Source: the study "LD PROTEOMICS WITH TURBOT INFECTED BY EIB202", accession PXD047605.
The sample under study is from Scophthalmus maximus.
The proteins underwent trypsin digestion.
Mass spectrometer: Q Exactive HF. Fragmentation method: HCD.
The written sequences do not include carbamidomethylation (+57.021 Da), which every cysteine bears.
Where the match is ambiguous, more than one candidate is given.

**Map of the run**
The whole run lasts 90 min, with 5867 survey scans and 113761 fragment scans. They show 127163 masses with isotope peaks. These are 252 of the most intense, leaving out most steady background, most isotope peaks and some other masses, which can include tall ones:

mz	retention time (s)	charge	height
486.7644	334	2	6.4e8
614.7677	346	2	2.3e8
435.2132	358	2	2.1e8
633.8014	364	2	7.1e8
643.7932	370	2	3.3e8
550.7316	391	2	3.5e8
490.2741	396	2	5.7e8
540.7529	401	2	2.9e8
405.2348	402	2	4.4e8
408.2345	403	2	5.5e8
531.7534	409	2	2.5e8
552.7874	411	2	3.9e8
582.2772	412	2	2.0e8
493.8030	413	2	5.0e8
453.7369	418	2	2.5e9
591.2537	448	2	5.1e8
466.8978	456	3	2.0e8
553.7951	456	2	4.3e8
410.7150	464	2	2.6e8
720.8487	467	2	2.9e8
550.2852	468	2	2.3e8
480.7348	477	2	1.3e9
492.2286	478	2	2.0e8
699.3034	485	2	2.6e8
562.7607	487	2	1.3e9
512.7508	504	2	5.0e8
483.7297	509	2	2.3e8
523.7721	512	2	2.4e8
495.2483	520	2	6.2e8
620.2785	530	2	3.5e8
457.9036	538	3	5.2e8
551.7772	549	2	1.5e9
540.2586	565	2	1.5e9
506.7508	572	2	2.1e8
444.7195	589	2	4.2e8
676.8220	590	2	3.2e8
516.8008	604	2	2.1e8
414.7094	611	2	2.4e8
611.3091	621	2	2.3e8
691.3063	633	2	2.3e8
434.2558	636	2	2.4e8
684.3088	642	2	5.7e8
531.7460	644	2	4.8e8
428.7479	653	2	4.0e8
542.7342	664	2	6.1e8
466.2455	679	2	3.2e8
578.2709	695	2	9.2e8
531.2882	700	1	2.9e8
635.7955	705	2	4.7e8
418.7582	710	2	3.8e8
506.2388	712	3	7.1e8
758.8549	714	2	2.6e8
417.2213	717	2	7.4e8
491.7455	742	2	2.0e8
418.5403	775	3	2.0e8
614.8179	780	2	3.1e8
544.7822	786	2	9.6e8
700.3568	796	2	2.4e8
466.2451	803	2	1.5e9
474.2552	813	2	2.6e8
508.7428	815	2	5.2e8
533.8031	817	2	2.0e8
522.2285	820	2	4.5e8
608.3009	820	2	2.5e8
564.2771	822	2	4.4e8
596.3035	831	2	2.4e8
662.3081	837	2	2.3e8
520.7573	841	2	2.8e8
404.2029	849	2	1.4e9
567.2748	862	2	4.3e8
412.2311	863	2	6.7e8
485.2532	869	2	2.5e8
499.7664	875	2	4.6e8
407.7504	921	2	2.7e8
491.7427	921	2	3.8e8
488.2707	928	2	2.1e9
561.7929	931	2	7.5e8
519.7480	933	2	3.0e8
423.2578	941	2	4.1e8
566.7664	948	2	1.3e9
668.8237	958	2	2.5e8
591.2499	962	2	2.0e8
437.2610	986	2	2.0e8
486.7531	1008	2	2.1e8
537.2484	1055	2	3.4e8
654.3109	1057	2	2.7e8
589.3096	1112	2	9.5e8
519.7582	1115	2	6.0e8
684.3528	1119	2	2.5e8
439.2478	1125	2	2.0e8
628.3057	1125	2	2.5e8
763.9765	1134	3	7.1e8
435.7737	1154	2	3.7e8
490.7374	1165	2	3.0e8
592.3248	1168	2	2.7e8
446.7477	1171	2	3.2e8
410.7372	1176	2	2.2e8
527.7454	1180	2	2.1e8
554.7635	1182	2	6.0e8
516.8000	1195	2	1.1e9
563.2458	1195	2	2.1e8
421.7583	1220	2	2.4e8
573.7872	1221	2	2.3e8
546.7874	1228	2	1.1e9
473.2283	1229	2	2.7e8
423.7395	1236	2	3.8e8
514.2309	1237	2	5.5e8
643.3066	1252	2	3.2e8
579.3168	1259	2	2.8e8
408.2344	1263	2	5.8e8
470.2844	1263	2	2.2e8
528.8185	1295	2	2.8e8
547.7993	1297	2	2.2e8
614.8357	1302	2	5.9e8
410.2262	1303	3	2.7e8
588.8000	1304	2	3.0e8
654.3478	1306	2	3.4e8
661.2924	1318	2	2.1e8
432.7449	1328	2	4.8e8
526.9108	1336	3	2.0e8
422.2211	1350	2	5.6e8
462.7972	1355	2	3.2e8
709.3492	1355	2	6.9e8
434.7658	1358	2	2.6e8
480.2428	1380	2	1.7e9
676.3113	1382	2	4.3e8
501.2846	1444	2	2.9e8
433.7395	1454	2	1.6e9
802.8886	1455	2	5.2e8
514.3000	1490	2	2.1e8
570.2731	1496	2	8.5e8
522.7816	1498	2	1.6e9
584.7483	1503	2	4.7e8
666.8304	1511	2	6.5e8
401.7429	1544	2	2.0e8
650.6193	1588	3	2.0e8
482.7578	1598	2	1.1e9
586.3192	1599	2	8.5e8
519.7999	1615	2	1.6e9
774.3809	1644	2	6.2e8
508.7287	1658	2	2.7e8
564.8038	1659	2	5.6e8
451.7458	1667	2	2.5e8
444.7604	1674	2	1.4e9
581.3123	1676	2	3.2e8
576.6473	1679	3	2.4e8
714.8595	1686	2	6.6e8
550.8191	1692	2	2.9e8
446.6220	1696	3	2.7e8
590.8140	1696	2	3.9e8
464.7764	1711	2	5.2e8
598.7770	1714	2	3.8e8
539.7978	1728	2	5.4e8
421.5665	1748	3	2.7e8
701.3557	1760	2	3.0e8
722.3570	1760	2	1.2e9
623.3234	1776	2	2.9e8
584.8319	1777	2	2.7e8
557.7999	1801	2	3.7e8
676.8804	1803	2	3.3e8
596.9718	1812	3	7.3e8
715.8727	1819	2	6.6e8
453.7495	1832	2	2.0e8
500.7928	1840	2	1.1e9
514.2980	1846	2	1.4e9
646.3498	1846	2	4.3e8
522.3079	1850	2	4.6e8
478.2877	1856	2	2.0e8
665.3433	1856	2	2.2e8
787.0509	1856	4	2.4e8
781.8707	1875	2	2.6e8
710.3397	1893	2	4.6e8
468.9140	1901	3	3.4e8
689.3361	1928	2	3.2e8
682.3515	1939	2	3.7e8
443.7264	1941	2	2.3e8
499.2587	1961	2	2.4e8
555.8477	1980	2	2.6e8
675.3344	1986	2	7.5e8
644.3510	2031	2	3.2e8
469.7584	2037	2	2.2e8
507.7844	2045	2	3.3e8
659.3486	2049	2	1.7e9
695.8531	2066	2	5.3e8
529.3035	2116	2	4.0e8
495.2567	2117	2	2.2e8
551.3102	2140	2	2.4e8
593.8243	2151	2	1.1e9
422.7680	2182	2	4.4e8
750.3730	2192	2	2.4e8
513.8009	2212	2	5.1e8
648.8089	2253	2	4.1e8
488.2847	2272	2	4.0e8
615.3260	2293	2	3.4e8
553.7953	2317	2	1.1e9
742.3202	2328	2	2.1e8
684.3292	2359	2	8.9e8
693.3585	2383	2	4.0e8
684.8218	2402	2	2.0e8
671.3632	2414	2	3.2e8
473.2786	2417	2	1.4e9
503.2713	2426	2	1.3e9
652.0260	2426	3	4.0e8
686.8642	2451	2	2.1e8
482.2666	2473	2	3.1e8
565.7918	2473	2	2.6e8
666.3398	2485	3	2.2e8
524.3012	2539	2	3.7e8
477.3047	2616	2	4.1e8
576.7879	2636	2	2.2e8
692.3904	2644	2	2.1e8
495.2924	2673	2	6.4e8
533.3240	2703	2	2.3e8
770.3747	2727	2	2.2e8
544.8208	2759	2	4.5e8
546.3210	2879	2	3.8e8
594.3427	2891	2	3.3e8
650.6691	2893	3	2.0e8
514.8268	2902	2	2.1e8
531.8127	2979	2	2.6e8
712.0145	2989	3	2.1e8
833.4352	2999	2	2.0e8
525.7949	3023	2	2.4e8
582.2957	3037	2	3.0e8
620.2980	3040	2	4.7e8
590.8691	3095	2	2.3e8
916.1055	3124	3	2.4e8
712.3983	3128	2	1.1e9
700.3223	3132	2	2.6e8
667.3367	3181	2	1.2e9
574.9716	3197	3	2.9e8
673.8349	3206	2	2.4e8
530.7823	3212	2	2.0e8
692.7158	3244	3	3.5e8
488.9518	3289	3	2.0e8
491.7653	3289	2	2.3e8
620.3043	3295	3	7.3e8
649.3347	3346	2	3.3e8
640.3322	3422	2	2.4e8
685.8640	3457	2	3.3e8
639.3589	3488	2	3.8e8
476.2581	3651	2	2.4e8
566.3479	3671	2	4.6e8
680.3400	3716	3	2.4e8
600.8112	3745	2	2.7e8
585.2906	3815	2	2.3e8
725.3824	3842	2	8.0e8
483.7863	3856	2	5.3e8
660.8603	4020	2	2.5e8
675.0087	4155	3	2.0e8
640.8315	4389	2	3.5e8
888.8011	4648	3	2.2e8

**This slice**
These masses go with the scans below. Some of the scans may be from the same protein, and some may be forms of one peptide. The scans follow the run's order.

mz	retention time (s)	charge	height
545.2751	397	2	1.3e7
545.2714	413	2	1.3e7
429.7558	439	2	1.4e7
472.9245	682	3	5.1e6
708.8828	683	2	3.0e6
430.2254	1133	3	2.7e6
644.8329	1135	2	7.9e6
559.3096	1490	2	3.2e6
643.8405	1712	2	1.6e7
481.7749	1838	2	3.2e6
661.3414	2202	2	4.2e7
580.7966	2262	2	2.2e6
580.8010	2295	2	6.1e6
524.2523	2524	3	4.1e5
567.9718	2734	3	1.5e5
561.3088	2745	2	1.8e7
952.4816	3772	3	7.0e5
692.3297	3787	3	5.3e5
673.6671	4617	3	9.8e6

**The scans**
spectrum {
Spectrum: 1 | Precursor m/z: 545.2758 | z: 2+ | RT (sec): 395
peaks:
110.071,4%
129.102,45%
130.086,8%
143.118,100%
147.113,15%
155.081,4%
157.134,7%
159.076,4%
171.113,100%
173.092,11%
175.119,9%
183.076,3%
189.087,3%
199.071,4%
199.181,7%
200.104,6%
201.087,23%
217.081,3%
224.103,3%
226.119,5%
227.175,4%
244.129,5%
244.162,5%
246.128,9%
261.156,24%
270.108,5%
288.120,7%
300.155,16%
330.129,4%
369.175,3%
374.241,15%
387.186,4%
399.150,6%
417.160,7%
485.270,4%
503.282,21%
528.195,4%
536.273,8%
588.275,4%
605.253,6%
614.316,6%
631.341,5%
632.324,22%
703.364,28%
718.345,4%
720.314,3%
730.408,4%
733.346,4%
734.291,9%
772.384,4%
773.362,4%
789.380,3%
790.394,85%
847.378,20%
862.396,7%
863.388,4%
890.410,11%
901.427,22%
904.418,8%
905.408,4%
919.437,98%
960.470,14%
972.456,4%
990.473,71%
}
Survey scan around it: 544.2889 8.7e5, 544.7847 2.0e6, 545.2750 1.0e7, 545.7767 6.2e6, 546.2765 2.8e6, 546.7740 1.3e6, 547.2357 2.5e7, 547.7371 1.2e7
Annotation: 147.11 y1 +K; 261.16 y2 +N; 374.24 y3 +L; 503.28 y4 +E; 632.32 y5 +E; 703.36 y6 +A; 790.39 y7 +S; 919.44 y8 +E; 990.47 y9 +A; 171.11 b2 +VA; 300.16 b3 +E; 387.19 b4 +S; 129.10 y1-H2O; 130.09 y1-NH3; 244.13 y2-NH3; 485.27 y4-H2O; 614.32 y5-H2O; 772.38 y7-H2O; 773.36 y7-NH3; 901.43 y8-H2O; 972.46 y9-H2O; 369.18 b4-H2O; 143.12 a2; 536.27 p-H2O(2+); 159.08 SA internal; 173.09 AE-CO internal; 183.08 AE-H2O internal; 189.09 ES-CO internal; 199.07 ES-H2O internal; 201.09 AE internal; 217.08 ES internal; 270.11 AES-H2O internal; 288.12 AES internal; 330.13 AEE internal; 417.16 ESAE internal
Candidates:
#1 VAESAEELNK, probability 99%
From: ADP-ribosylation factor 5 (F2P81_017787, A0A6A4SDN9)

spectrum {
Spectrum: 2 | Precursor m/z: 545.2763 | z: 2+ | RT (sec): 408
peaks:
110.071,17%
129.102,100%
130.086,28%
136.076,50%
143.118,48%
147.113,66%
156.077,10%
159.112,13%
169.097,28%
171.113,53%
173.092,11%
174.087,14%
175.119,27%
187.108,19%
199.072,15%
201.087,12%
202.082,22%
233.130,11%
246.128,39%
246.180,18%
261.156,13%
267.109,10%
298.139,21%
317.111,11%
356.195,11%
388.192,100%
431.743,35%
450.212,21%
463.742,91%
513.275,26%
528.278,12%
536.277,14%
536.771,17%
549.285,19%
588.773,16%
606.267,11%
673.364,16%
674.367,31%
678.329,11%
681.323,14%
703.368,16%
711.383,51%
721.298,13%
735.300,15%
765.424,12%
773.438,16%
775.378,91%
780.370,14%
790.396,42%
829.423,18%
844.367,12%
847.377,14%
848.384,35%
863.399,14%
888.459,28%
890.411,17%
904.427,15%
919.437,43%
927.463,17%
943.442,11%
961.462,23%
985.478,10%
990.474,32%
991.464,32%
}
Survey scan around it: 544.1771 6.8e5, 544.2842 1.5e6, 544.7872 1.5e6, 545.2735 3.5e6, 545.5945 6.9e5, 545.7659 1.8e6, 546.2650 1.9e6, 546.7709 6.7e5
The same precursor as scan 1 and at about the same time. Shared peaks include that scan's b2, y1, y2, y6, y7, y8 and y9.
Annotation: 147.11 y1 +K; 261.16 y2 +N; 703.37 y6; 790.40 y7 +S; 919.44 y8 +E; 990.47 y9 +A; 171.11 b2 +VA; 943.44 b9; 129.10 y1-H2O; 130.09 y1-NH3; 143.12 a2
Candidates:
#1 VAESAEELNK, probability 99%
From: ADP-ribosylation factor 5 (F2P81_017787, A0A6A4SDN9)

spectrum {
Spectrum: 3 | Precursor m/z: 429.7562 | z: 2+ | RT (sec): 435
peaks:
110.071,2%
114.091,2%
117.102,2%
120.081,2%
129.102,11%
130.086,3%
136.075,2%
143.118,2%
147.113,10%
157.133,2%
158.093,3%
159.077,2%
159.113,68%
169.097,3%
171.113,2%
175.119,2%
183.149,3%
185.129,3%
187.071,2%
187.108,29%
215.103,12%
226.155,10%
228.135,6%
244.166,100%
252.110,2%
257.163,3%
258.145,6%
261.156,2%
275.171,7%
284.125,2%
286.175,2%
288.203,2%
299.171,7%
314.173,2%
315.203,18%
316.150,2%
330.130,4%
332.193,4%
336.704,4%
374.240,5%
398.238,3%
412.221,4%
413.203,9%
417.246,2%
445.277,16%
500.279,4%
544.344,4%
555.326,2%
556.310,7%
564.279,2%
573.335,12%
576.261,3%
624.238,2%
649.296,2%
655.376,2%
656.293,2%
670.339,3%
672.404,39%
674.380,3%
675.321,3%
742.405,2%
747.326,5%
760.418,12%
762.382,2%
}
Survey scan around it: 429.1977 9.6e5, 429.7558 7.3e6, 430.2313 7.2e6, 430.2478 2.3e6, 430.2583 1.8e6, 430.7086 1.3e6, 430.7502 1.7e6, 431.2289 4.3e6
Annotation: 147.11 y1 +K; 275.17 y2 +Q; 374.24 y3 +V; 445.28 y4 +A; 573.34 y5 +Q; 672.40 y6 +V; 336.70 y6(2+); 187.11 b2 +SV; 286.18 b3 +V; 129.10 y1-H2O; 130.09 y1-NH3; 257.16 y2-H2O; 258.15 y2-NH3; 556.31 y5-NH3; 655.38 y6-NH3; 169.10 b2-H2O; 159.11 a2; 143.12 AV-CO internal; 171.11 AV internal; 228.14 VQ internal; 299.17 VQA internal; 398.24 VVQA internal
Candidates:
#1 SVVQAVQK, probability 99%
From: Reticulon (F2P81_002175, A0A6A4TDI0)

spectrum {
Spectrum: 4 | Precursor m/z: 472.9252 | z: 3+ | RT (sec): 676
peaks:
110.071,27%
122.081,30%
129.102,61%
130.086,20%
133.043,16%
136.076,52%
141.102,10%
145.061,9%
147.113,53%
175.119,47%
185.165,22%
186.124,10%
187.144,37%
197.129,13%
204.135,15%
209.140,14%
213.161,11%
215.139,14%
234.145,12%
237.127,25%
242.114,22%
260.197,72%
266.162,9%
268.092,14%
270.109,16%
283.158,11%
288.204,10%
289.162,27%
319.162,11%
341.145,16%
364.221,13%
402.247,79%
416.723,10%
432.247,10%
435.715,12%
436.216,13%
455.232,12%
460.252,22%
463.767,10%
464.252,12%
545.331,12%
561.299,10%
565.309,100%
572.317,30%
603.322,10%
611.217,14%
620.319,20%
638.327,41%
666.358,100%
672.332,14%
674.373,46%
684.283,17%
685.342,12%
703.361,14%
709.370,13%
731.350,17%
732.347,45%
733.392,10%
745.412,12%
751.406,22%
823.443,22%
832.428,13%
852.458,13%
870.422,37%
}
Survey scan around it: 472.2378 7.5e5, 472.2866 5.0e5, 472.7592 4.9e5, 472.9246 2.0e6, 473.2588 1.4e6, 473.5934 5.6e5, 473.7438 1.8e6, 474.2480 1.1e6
Annotation: 175.12 y1 +R; 289.16 y2 +N; 402.25 y3 +I; 565.31 y4 +Y; 283.16 y4(2+); 666.36 y5 +T; 266.16 b2 +KH; 638.33 b6; 751.41 b7 +L; 852.46 b8 +T; 460.25 y8-H2O(2+); 620.32 b6-H2O; 733.39 b7-H2O; 110.07 imm H; 136.08 imm Y
Candidates:
#1 KHVDASLTYINR, probability 99%
From: Reticulon (F2P81_002175, A0A6A4TDI0)
Further peaks fit a co-eluting peptide: SGQELLDGK [z=2] - 145.06 b2; 147.11 y1; 204.14 y2; 319.16 y3; 432.25 y4; 545.33 y5; 674.37 y6

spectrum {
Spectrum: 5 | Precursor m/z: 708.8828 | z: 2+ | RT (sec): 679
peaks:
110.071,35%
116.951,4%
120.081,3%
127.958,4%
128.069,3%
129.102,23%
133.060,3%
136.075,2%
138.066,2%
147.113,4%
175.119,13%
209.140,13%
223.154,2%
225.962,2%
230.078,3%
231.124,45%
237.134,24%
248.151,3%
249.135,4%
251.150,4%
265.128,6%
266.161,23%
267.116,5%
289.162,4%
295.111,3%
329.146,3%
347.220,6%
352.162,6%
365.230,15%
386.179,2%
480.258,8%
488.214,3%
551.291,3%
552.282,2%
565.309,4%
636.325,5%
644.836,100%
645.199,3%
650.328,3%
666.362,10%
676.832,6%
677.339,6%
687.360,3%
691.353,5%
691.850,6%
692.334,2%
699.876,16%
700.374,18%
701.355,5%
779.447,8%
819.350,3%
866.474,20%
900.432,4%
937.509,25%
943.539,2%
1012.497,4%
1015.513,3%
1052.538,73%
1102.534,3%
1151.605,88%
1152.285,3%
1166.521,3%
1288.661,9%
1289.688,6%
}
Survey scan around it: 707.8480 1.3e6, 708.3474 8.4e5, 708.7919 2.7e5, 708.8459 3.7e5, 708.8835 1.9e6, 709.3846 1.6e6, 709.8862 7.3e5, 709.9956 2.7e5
Same neutral mass as scan 4, in a different charge state and at about the same time. Shared peaks include that scan's b2, y1, y2, y4 and y5.
Annotation: 175.12 y1 +R; 289.16 y2 +N; 565.31 y4 +YI; 666.36 y5 +T; 779.45 y6 +L; 866.47 y7 +S; 937.51 y8 +A; 1052.54 y9 +D; 1151.61 y10 +V; 1288.66 y11 +H; 644.84 y11(2+); 266.16 b2 +KH; 365.23 b3 +V; 480.26 b4 +D; 551.29 b5 +A; 1015.51 b9; 636.33 y11-NH3(2+); 248.15 b2-H2O; 249.14 b2-NH3; 347.22 b3-H2O; 699.88 p-H2O(2+); 700.37 p-NH3(2+); 209.14 HV-CO internal; 237.13 HV internal; 352.16 HVD internal; 110.07 imm H; 136.08 imm Y
Candidates:
#1 KHVDASLTYINR, probability 99%
From: Reticulon (F2P81_002175, A0A6A4TDI0)

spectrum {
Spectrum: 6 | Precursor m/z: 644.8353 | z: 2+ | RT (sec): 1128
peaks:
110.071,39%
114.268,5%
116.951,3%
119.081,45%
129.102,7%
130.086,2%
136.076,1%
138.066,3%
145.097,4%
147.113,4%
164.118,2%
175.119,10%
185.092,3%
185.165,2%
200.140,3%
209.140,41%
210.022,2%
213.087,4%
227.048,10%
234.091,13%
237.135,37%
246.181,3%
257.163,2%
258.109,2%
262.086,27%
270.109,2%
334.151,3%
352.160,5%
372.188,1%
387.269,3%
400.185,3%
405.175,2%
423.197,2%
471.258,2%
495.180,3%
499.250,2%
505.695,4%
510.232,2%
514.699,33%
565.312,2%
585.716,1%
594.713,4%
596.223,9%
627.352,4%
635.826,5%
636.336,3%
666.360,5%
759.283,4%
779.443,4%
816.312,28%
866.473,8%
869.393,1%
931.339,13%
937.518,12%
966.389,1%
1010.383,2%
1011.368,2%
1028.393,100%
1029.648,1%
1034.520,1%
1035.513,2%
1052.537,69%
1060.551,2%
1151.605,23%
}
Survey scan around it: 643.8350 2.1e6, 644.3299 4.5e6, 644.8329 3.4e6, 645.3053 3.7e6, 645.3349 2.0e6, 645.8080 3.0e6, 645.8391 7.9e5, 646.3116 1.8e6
Compared with scan 5, this peptide measures about 128.10 Da lighter. The peaks in common include scan 5's y1, y4, y5, y6, y7, y8, y9 and y10. Shifted by that mass: that scan's b3 to 237.14 (b2 here), b4 to 352.16 (b3 here), b5 to 423.20 (b4 here).
Annotation: 175.12 y1 +R; 565.31 y4 +YIN; 666.36 y5 +T; 779.44 y6 +L; 866.47 y7 +S; 937.52 y8 +A; 1052.54 y9 +D; 1151.61 y10 +V; 237.14 b2 +HV; 352.16 b3 +D; 423.20 b4 +A; 510.23 b5 +S; 1034.52 y9-H2O; 1035.51 y9-NH3; 334.15 b3-H2O; 209.14 a2; 635.83 p-H2O(2+); 110.07 imm H; 136.08 imm Y
Candidates:
#1 HVDASLTYINR, probability 99%
From: Reticulon (F2P81_002175, A0A6A4TDI0)

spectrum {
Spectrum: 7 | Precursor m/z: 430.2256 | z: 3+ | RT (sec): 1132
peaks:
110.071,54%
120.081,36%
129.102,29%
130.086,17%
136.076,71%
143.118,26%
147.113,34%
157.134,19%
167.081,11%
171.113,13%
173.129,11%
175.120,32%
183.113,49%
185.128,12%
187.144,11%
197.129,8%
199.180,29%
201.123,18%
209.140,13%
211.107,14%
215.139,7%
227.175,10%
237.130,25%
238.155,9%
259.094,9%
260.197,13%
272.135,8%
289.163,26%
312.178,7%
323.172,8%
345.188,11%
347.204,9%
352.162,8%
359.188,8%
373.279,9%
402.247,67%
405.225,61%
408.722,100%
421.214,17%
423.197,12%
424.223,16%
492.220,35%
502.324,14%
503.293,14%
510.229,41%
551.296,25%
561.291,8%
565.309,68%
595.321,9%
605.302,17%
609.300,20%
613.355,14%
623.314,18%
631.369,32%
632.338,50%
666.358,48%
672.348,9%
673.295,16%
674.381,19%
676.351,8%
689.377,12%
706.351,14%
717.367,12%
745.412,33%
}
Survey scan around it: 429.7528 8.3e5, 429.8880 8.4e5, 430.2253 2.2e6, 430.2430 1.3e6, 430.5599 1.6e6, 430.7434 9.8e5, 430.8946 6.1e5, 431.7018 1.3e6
Same neutral mass as scan 6, in a different charge state and at about the same time. Shared peaks include scan 6's b2, b3, b4, b5, y1, y4 and y5.
Annotation: 175.12 y1 +R; 289.16 y2 +N; 402.25 y3 +I; 565.31 y4 +Y; 666.36 y5 +T; 237.13 b2 +HV; 352.16 b3 +D; 423.20 b4 +A; 510.23 b5 +S; 623.31 b6 +L; 272.14 y2-NH3; 492.22 b5-H2O; 605.30 b6-H2O; 706.35 b7-H2O; 209.14 a2; 595.32 a6; 424.22 p-H2O(3+); 110.07 imm H; 136.08 imm Y
Candidates:
#1 HVDASLTYINR, probability 99%
From: Reticulon (F2P81_002175, A0A6A4TDI0)

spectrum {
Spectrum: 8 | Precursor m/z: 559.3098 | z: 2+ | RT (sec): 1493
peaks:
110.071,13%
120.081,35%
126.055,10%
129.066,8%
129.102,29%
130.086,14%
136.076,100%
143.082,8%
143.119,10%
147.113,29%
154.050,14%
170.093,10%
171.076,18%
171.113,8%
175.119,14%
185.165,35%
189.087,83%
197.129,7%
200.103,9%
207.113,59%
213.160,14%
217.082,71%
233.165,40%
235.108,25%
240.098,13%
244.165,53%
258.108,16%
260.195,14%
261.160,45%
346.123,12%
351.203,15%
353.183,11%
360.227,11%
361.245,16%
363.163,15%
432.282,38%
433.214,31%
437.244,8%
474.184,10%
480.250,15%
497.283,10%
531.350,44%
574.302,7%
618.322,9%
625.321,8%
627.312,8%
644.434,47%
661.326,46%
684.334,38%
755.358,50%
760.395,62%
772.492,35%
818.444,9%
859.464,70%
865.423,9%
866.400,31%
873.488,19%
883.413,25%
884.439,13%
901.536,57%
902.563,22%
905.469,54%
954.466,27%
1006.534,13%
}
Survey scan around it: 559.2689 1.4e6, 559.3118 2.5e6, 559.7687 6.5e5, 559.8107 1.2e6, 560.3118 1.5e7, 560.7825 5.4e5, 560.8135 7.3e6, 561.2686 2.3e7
Annotation: 147.11 y1 +K; 260.20 y2 +L; 361.25 y3 +T; 432.28 y4 +A; 531.35 y5 +V; 644.43 y6 +I; 772.49 y7 +Q; 901.54 y8 +E; 217.08 b2 +SE; 346.12 b3 +E; 474.18 b4 +Q; 129.10 y1-H2O; 130.09 y1-NH3; 189.09 a2
Candidates:
#1 SEEQIVATLK, probability 99%
From: Pre-mRNA-processing factor 19 (prpf19, A0A2U9C7C5)
Further peaks fit a co-eluting peptide: YAQAGFEGFK [z=2] - 235.11 b2; 351.20 y3; 363.16 b3; 627.31 y5; 684.33 y6; 954.47 y9

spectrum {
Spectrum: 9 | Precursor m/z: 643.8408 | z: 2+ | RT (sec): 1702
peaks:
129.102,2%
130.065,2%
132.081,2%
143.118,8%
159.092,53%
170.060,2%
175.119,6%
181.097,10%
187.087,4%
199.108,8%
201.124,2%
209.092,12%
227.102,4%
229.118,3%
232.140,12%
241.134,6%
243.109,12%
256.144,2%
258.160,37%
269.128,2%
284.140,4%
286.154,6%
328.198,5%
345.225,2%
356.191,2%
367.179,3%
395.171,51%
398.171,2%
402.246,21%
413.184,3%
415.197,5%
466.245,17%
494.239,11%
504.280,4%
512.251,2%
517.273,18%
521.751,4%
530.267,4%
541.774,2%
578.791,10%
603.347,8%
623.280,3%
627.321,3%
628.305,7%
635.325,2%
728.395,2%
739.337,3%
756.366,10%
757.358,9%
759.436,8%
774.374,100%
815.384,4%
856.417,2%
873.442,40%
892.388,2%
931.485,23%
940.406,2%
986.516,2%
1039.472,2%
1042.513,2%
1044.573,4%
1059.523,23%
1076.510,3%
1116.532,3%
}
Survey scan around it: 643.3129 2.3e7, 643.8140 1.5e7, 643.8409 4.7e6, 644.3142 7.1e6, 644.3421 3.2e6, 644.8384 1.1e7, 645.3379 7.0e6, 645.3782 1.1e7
Annotation: 175.12 y1 +R; 504.28 y4 +SIE; 603.35 y5 +V; 759.44 y7 +GV; 931.49 y9 +GD; 466.25 y9(2+); 1044.57 y10 +L; 243.11 b3 +AGN; 356.19 b4 +L; 286.15 y2-H2O; 328.20 a4; 635.33 p-NH3(2+)
Candidates:
#1 AGNLGDGVVSIER, probability 90%
From: Protein-S-isoprenylcysteine O-methyltransferase (SMAX5B_000532, A0A2U9C219)
Further peaks fit a co-eluting peptide: EPWVEQDGLGR [z=2] - 227.10 b2; 232.14 y2; 345.23 y3; 402.25 y4; 413.18 b3; 512.25 b4; 517.27 y5; 774.37 y7; 873.44 y8; 1059.52 y9

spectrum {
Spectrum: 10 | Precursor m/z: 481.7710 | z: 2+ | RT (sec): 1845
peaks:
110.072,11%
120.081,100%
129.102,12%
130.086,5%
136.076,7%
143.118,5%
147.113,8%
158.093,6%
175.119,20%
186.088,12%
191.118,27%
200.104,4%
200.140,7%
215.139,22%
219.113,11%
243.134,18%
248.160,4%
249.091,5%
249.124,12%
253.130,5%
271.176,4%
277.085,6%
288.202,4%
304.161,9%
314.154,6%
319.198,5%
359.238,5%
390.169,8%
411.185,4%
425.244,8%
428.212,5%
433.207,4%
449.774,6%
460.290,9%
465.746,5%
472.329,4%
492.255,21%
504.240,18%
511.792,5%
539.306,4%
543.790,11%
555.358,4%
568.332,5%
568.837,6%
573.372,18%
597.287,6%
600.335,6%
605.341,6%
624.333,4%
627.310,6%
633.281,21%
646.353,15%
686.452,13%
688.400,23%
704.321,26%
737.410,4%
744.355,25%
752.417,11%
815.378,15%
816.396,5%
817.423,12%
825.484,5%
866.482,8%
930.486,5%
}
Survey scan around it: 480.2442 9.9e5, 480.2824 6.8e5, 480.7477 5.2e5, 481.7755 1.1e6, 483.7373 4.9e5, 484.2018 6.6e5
Annotation: 175.12 y1 +R; 288.20 y2 +L; 359.24 y3 +A; 460.29 y4 +T; 573.37 y5 +L; 686.45 y6 +I; 277.09 b2 +M(ox)E; 390.17 b3 +I; 158.09 y1-NH3; 271.18 y2-NH3; 555.36 y5-H2O; 249.09 a2; 449.77 p-CH4SO(2+)
Candidates:
#1 M(ox)EILTALR, probability 90%
From: Leucine zipper and CTNNBIP1 domain containing (lzic, A0A8D3BL00)
Further peaks fit a co-eluting peptide: ANLEAQIAEAEER [z=3] - 186.09 b2; 304.16 y2; 428.21 b4; 433.21 y3; 504.24 y4; 627.31 b6; 633.28 y5; 704.32 y6

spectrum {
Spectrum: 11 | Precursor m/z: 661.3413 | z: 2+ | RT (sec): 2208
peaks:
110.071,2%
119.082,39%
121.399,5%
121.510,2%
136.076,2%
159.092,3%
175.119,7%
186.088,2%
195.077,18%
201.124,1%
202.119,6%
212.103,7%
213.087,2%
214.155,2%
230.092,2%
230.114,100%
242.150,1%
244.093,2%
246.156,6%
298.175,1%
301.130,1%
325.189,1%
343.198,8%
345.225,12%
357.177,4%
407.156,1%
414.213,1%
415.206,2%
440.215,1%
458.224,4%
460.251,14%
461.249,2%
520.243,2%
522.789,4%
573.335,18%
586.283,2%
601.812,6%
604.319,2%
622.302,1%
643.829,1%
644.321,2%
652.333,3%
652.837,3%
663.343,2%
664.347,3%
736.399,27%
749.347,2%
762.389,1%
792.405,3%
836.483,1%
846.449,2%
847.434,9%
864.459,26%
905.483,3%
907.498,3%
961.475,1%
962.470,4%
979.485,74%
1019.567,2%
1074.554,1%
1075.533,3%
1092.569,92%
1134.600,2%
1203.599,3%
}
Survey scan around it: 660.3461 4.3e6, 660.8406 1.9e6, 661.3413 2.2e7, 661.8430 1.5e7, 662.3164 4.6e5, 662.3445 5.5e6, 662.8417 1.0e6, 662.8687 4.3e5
Annotation: 175.12 y1 +R; 246.16 y2 +A; 345.23 y3 +V; 460.25 y4 +D; 573.34 y5 +I; 736.40 y6 +Y; 864.46 y7 +Q; 979.49 y8 +D; 1092.57 y9 +I; 230.11 b2 +TQ; 343.20 b3 +I; 458.22 b4 +D; 586.28 b5 +Q; 749.35 b6 +Y; 846.45 y7-H2O; 847.43 y7-NH3; 961.48 y8-H2O; 1074.55 y9-H2O; 1075.53 y9-NH3; 1203.60 y10-NH3; 601.81 y10-H2O(2+); 212.10 b2-H2O; 213.09 b2-NH3; 325.19 b3-H2O; 440.22 b4-H2O; 202.12 a2; 652.33 p-H2O(2+); 214.16 QI-CO internal; 242.15 QI internal; 244.09 DQ internal; 357.18 QID internal; 407.16 DQY internal; 520.24 IDQY internal; 136.08 imm Y; 652.84 p-H2O(2+)+i
Candidates:
#1 TQIDQYIDVAR, probability 99%
From: Reticulon (F2P81_002175, A0A6A4TDI0)

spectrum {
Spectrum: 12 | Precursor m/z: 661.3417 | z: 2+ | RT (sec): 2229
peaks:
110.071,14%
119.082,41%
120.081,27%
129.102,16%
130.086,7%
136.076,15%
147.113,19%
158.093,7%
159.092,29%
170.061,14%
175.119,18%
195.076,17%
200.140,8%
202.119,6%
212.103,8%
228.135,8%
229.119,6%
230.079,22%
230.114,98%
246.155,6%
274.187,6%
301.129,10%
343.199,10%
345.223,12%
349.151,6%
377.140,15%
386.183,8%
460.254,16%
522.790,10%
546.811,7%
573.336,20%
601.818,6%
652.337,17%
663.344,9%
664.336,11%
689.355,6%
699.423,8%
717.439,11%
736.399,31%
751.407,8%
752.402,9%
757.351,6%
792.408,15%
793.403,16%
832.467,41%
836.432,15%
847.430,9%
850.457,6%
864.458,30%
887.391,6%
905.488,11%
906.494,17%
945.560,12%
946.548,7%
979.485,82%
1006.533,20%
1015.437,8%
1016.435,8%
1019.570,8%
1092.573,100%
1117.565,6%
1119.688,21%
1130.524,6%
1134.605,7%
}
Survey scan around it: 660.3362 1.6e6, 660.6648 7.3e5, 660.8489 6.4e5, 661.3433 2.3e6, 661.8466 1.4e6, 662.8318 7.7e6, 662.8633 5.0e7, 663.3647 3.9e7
The same precursor as scan 11 and at about the same time. Shared peaks include scan 11's y2, y3, y4, y5, y6, y7, y8 and y9.
Annotation: 175.12 y1 +R; 246.16 y2 +A; 345.22 y3 +V; 460.25 y4 +D; 573.34 y5 +I; 736.40 y6 +Y; 864.46 y7 +Q; 979.49 y8 +D; 1092.57 y9 +I; 230.11 b2 +TQ; 343.20 b3 +I; 158.09 y1-NH3; 847.43 y7-NH3; 601.82 y10-H2O(2+); 212.10 b2-H2O; 1130.52 b10-NH3; 202.12 a2; 652.34 p-H2O(2+); 229.12 ID internal; 136.08 imm Y
Candidates:
#1 TQIDQYIDVAR, probability 99%
From: Reticulon (F2P81_002175, A0A6A4TDI0)

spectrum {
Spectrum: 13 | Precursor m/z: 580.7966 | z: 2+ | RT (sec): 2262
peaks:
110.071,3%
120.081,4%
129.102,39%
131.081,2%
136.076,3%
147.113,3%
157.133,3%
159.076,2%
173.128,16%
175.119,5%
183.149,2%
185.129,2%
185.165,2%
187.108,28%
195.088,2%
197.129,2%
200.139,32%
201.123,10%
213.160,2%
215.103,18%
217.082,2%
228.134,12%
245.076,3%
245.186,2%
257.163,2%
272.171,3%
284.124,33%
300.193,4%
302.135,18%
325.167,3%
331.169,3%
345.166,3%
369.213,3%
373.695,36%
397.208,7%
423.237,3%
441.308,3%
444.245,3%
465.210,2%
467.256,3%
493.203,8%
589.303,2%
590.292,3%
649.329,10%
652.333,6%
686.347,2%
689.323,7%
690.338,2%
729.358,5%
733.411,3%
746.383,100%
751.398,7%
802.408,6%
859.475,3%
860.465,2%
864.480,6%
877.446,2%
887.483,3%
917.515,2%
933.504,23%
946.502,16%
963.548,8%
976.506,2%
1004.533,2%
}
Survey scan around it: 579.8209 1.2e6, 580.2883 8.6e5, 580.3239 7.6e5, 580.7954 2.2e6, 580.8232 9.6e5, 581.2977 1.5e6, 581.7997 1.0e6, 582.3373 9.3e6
Annotation: 175.12 y1 +R; 423.24 y3 +TF; 649.33 y5 +PE; 325.17 y5(2+); 746.38 y6 +P; 373.70 y6(2+); 859.48 y7 +I; 946.50 y8 +S; 215.10 b2 +DV; 302.14 b3 +S; 729.36 y6-NH3; 284.12 b3-H2O; 397.21 b4-H2O; 187.11 a2; 173.13 SI-CO internal; 201.12 SI internal; 300.19 VSI internal; 120.08 imm F
Candidates:
#1 DVSIPPETFR, probability 90%
From: Reticulon (F2P81_002175, A0A6A4TDI0)

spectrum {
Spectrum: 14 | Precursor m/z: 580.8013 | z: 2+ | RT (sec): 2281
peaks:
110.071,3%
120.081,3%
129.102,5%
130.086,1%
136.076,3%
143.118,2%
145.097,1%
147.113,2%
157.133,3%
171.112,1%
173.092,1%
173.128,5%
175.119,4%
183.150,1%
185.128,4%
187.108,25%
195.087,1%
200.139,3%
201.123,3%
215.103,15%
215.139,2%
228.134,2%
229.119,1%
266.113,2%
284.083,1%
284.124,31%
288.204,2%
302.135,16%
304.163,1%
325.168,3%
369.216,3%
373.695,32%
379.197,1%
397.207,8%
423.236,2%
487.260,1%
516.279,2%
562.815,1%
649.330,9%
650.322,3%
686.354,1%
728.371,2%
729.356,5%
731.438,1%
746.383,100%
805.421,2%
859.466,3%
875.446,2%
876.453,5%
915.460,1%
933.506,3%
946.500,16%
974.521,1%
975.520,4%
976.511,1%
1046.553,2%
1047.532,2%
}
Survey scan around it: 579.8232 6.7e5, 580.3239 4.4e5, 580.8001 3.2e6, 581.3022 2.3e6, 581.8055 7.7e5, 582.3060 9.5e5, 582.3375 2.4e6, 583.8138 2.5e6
Same precursor as scan 13 and at about the same time. Recurring here: scan 13's y1, y3, y5, y5(2+), y6, y6(2+), y7 and y8.
Annotation: 175.12 y1 +R; 423.24 y3 +TF; 649.33 y5 +PE; 325.17 y5(2+); 746.38 y6 +P; 373.70 y6(2+); 859.47 y7 +I; 946.50 y8 +S; 215.10 b2 +DV; 302.14 b3 +S; 728.37 y6-H2O; 729.36 y6-NH3; 284.12 b3-H2O; 397.21 b4-H2O; 187.11 a2; 173.13 SI-CO internal; 201.12 SI internal; 120.08 imm F
Candidates:
#1 DVSIPPETFR, probability 99%
From: Reticulon (F2P81_002175, A0A6A4TDI0)

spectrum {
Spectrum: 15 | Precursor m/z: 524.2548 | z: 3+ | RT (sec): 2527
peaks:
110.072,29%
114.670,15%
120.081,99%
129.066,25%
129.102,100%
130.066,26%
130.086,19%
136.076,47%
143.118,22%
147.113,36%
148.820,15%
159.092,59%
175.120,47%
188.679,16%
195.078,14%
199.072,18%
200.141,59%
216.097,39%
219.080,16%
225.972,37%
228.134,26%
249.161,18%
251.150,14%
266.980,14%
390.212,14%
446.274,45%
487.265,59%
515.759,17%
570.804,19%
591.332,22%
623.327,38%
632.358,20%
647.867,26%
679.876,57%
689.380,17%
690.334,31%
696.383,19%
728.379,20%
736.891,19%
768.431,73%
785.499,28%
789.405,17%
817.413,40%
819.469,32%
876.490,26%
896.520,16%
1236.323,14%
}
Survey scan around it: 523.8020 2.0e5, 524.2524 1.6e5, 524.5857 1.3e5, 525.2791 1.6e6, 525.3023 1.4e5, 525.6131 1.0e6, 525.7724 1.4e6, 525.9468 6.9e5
Annotation: no assignments
Candidates: no confident match

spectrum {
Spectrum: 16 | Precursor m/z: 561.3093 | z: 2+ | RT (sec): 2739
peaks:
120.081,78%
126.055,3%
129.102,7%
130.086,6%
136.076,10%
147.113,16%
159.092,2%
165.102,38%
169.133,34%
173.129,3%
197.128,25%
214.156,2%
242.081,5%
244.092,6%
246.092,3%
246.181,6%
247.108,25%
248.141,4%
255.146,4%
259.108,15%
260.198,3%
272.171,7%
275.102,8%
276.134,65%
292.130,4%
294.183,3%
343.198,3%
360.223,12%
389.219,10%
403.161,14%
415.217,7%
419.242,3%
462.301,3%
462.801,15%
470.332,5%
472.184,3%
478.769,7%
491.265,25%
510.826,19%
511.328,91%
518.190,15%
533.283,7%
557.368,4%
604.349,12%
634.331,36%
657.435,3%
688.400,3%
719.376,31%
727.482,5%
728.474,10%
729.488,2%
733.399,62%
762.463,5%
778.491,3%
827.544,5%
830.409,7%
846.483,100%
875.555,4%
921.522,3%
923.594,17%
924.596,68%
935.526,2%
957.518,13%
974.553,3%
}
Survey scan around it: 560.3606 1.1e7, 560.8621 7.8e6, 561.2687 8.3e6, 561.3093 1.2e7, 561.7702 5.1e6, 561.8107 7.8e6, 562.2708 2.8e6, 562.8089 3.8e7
Annotation: 272.17 y2 +PR; 419.24 y3 +F; 533.28 y4 +N; 634.33 y5 +T; 733.40 y6 +V; 846.48 y7 +I; 276.13 b2 +FQ; 389.22 b3 +I; 255.15 y2-NH3; 957.52 y8-NH3; 478.77 y8-H2O(2+); 259.11 b2-NH3; 248.14 a2; 120.08 imm F
Candidates:
#1 FQIVTNFPR, probability 99%
From: FAS-associated factor 2 (FAF2, A0A2U9C800)
Further peaks fit a co-eluting peptide: VPPVAVSPLIK [z=2] - 147.11 y1; 197.13 b2; 260.20 y2; 294.18 b3; 470.33 y4; 557.37 y5; 923.59 y9

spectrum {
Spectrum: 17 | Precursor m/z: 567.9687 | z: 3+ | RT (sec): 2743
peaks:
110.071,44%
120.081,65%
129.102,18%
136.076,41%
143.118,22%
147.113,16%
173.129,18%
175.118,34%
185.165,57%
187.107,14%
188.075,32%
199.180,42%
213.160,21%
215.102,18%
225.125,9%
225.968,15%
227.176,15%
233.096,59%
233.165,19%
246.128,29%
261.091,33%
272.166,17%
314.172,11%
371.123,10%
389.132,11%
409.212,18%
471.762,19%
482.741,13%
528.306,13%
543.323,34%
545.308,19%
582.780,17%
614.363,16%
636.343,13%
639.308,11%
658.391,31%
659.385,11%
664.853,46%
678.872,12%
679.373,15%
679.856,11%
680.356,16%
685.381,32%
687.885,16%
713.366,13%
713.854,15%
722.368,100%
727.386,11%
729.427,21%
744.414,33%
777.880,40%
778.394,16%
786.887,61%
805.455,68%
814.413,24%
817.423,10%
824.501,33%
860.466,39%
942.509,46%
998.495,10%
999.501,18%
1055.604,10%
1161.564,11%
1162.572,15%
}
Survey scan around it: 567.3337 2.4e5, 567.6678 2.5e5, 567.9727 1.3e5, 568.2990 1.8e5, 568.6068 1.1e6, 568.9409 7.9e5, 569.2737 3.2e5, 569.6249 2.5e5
Annotation: no assignments
Candidates: no confident match

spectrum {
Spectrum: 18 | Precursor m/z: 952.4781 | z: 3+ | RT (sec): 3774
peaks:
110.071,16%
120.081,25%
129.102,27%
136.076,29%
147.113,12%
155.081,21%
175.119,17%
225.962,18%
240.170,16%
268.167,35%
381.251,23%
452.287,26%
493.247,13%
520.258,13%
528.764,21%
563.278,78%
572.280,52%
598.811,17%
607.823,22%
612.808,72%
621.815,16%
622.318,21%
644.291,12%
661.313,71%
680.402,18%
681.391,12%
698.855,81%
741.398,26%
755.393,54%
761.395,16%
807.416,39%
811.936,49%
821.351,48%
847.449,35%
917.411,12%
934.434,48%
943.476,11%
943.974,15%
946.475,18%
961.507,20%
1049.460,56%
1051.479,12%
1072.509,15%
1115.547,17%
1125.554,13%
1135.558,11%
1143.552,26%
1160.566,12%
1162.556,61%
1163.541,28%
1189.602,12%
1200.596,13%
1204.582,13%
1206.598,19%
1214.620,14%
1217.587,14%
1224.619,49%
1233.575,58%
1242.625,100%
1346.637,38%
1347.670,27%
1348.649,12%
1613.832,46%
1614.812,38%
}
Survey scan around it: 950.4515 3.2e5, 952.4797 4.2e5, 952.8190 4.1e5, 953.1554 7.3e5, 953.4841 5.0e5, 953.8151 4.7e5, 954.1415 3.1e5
Annotation: 147.11 y1 +K; 661.31 y6; 821.35 y7 +C; 934.43 y8 +L; 1049.46 y9 +D; 1162.56 y10 +L; 1233.58 y11 +A; 1613.83 y15; 807.42 y15(2+); 520.26 b5; 761.40 b8 +AGL; 493.25 b10(2+) +HS; 528.76 b11(2+) +A; 1143.55 b12 +S; 572.28 b12(2+); 1242.63 b13 +V; 621.82 b13(2+); 698.86 b15(2+) +PG; 755.39 b16(2+) +I; 811.94 b17(2+) +L; 847.45 b18(2+) +A; 961.51 b20(2+) +LD; 129.10 y1-H2O; 644.29 y6-NH3; 917.41 y8-NH3; 1125.55 b12-H2O; 563.28 b12-H2O(2+); 1224.62 b13-H2O; 612.81 b13-H2O(2+); 1214.62 a13; 946.48 p-H2O(3+); 155.08 PG internal; 268.17 PGI internal; 381.25 PGIL internal; 452.29 PGILA internal; 110.07 imm H; 622.32 b13(2+)+i
Candidates:
#1 (pyro)-QVATHAGLHSASVPGILALDLCPSDTNK, probability 90%
From: Pre-mRNA-processing factor 19 (prpf19, A0A2U9C7C5)

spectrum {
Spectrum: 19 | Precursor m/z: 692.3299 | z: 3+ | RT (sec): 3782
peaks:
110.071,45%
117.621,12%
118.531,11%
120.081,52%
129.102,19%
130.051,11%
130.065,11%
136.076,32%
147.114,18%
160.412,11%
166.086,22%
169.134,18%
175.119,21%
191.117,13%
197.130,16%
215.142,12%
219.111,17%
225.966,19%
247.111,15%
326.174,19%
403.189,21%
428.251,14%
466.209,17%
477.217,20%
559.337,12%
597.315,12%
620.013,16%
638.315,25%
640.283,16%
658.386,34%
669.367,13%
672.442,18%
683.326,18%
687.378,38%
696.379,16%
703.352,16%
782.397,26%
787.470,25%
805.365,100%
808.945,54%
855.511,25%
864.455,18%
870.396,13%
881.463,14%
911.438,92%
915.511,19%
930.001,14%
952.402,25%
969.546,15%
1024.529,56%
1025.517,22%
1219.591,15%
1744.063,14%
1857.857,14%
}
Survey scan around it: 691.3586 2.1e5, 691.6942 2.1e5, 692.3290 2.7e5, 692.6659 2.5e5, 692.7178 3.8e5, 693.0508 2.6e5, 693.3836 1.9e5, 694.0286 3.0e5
Annotation: no assignments
Candidates: none found

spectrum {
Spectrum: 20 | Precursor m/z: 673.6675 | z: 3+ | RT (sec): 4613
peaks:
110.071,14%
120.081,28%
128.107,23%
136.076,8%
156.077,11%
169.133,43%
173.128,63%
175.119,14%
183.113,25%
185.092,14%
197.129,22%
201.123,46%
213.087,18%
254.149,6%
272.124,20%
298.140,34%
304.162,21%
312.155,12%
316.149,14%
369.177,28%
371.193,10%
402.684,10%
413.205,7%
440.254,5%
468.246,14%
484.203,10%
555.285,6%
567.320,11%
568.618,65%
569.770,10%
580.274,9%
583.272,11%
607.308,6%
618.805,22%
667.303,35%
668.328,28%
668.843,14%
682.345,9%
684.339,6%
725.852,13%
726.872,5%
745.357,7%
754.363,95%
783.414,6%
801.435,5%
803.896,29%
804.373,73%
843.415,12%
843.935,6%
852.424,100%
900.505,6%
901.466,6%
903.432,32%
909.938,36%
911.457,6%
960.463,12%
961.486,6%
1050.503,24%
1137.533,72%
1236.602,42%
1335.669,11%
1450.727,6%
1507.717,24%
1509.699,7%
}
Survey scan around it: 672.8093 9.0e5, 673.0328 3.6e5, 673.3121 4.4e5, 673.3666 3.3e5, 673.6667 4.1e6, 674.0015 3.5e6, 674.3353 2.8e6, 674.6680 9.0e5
Annotation: 175.12 y1 +R; 304.16 y2 +E; 580.27 y4 +FE; 667.30 y5 +S; 402.68 y6(2+) +H; 903.43 y7 +V; 1050.50 y8 +F; 1137.53 y9 +S; 1236.60 y10 +V; 618.81 y10(2+); 1335.67 y11 +V; 725.85 y12(2+) +D; 1507.72 y13 +G; 754.36 y13(2+); 803.90 y14(2+) +V; 852.42 y15(2+) +P; 568.62 y15(3+); 909.94 y16(2+) +D; 960.46 y17(2+) +T; 201.12 b2 +VT; 316.15 b3 +D; 413.21 b4 +P; 745.36 y13-H2O(2+); 843.42 y15-H2O(2+); 183.11 b2-H2O; 298.14 b3-H2O; 173.13 a2; 169.13 PV-CO internal; 185.09 DP-CO internal; 197.13 PV internal; 213.09 DP internal; 254.15 PVG internal; 272.12 VGD internal; 312.16 DPV internal; 369.18 DPVG internal; 371.19 VGDV internal; 468.25 PVGDV internal; 110.07 imm H; 120.08 imm F
Candidates:
#1 VTDPVGDVVSFVHSFEER, probability 99%
From: FAS-associated factor 2 (FAF2, A0A2U9C800)

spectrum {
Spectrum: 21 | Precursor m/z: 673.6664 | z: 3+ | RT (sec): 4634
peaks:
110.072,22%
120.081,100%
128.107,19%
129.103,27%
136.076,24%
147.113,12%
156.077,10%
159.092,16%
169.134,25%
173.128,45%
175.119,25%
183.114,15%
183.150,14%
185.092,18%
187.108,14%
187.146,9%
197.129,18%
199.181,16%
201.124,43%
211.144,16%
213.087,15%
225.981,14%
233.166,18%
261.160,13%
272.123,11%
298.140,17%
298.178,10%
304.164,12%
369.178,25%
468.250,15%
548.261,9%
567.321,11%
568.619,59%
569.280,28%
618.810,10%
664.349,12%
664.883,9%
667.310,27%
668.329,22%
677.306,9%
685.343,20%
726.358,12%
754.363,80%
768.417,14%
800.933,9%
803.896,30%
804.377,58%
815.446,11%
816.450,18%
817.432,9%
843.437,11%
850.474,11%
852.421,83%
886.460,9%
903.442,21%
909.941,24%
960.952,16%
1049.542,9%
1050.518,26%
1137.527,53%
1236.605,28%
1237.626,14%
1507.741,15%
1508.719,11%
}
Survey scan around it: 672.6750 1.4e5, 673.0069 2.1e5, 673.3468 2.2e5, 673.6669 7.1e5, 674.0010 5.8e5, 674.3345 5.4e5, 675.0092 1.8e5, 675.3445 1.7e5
The same precursor as scan 20 and at about the same time. Recurring here: scan 20's y10, y10(2+), y13, y13(2+), y14(2+), y15(2+), y15(3+) and y16(2+).
Annotation: 175.12 y1 +R; 304.16 y2 +E; 667.31 y5 +SFE; 804.38 y6 +H; 903.44 y7 +V; 1050.52 y8 +F; 1137.53 y9 +S; 569.28 y9(2+); 1236.61 y10 +V; 618.81 y10(2+); 668.33 y11(2+) +V; 1507.74 y13 +GD; 754.36 y13(2+); 803.90 y14(2+) +V; 852.42 y15(2+) +P; 568.62 y15(3+); 909.94 y16(2+) +D; 201.12 b2 +VT; 183.11 b2-H2O; 298.14 b3-H2O; 173.13 a2; 169.13 PV-CO internal; 185.09 DP-CO internal; 187.11 VS internal; 197.13 PV internal; 213.09 DP internal; 272.12 VGD internal; 369.18 DPVG internal; 468.25 PVGDV internal; 110.07 imm H; 120.08 imm F
Candidates:
#1 VTDPVGDVVSFVHSFEER, probability 99%
From: FAS-associated factor 2 (FAF2, A0A2U9C800)

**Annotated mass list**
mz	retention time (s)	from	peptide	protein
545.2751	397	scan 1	VAESAEELNK	ADP-ribosylation factor 5 (A0A6A4SDN9)
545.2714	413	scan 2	VAESAEELNK	ADP-ribosylation factor 5 (A0A6A4SDN9)
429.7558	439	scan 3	SVVQAVQK	Reticulon (A0A6A4TDI0)
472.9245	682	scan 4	KHVDASLTYINR	Reticulon (A0A6A4TDI0)
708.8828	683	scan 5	KHVDASLTYINR	Reticulon (A0A6A4TDI0)
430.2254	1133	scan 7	HVDASLTYINR	Reticulon (A0A6A4TDI0)
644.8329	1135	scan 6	HVDASLTYINR	Reticulon (A0A6A4TDI0)
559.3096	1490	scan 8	SEEQIVATLK	prpf19
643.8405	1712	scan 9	AGNLGDGVVSIER	Protein-S-isoprenylcysteine O-methyltransferase (A0A2U9C219)
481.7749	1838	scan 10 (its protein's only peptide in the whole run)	M(ox)EILTALR	lzic (rests on one peptide)
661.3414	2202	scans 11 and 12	TQIDQYIDVAR	Reticulon (A0A6A4TDI0)
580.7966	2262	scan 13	DVSIPPETFR	Reticulon (A0A6A4TDI0)
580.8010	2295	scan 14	DVSIPPETFR	Reticulon (A0A6A4TDI0)
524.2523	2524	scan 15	unknown	-
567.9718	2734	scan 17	unknown	-
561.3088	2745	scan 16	FQIVTNFPR	FAF2
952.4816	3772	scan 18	(pyro)-QVATHAGLHSASVPGILALDLCPSDTNK	prpf19
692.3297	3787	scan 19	unknown	-
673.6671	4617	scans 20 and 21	VTDPVGDVVSFVHSFEER	FAF2

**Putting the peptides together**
- Scans 3, 4, 5, 6, 7, 11, 12, 13 and 14: 5 peptides of Reticulon (F2P81_002175, A0A6A4TDI0). These scans cover residues 920-927, 941-962 and 1021-1031 of its 1055 residues.
- Scans 8 and 18: 2 peptides of Pre-mRNA-processing factor 19 (prpf19, A0A2U9C7C5). These scans cover residues 210-237 and 253-262 of its 505 residues.
- Scans 16, 20 and 21: 2 peptides of FAS-associated factor 2 (FAF2, A0A2U9C800). These scans cover residues 129-146 and 401-409 of its 445 residues.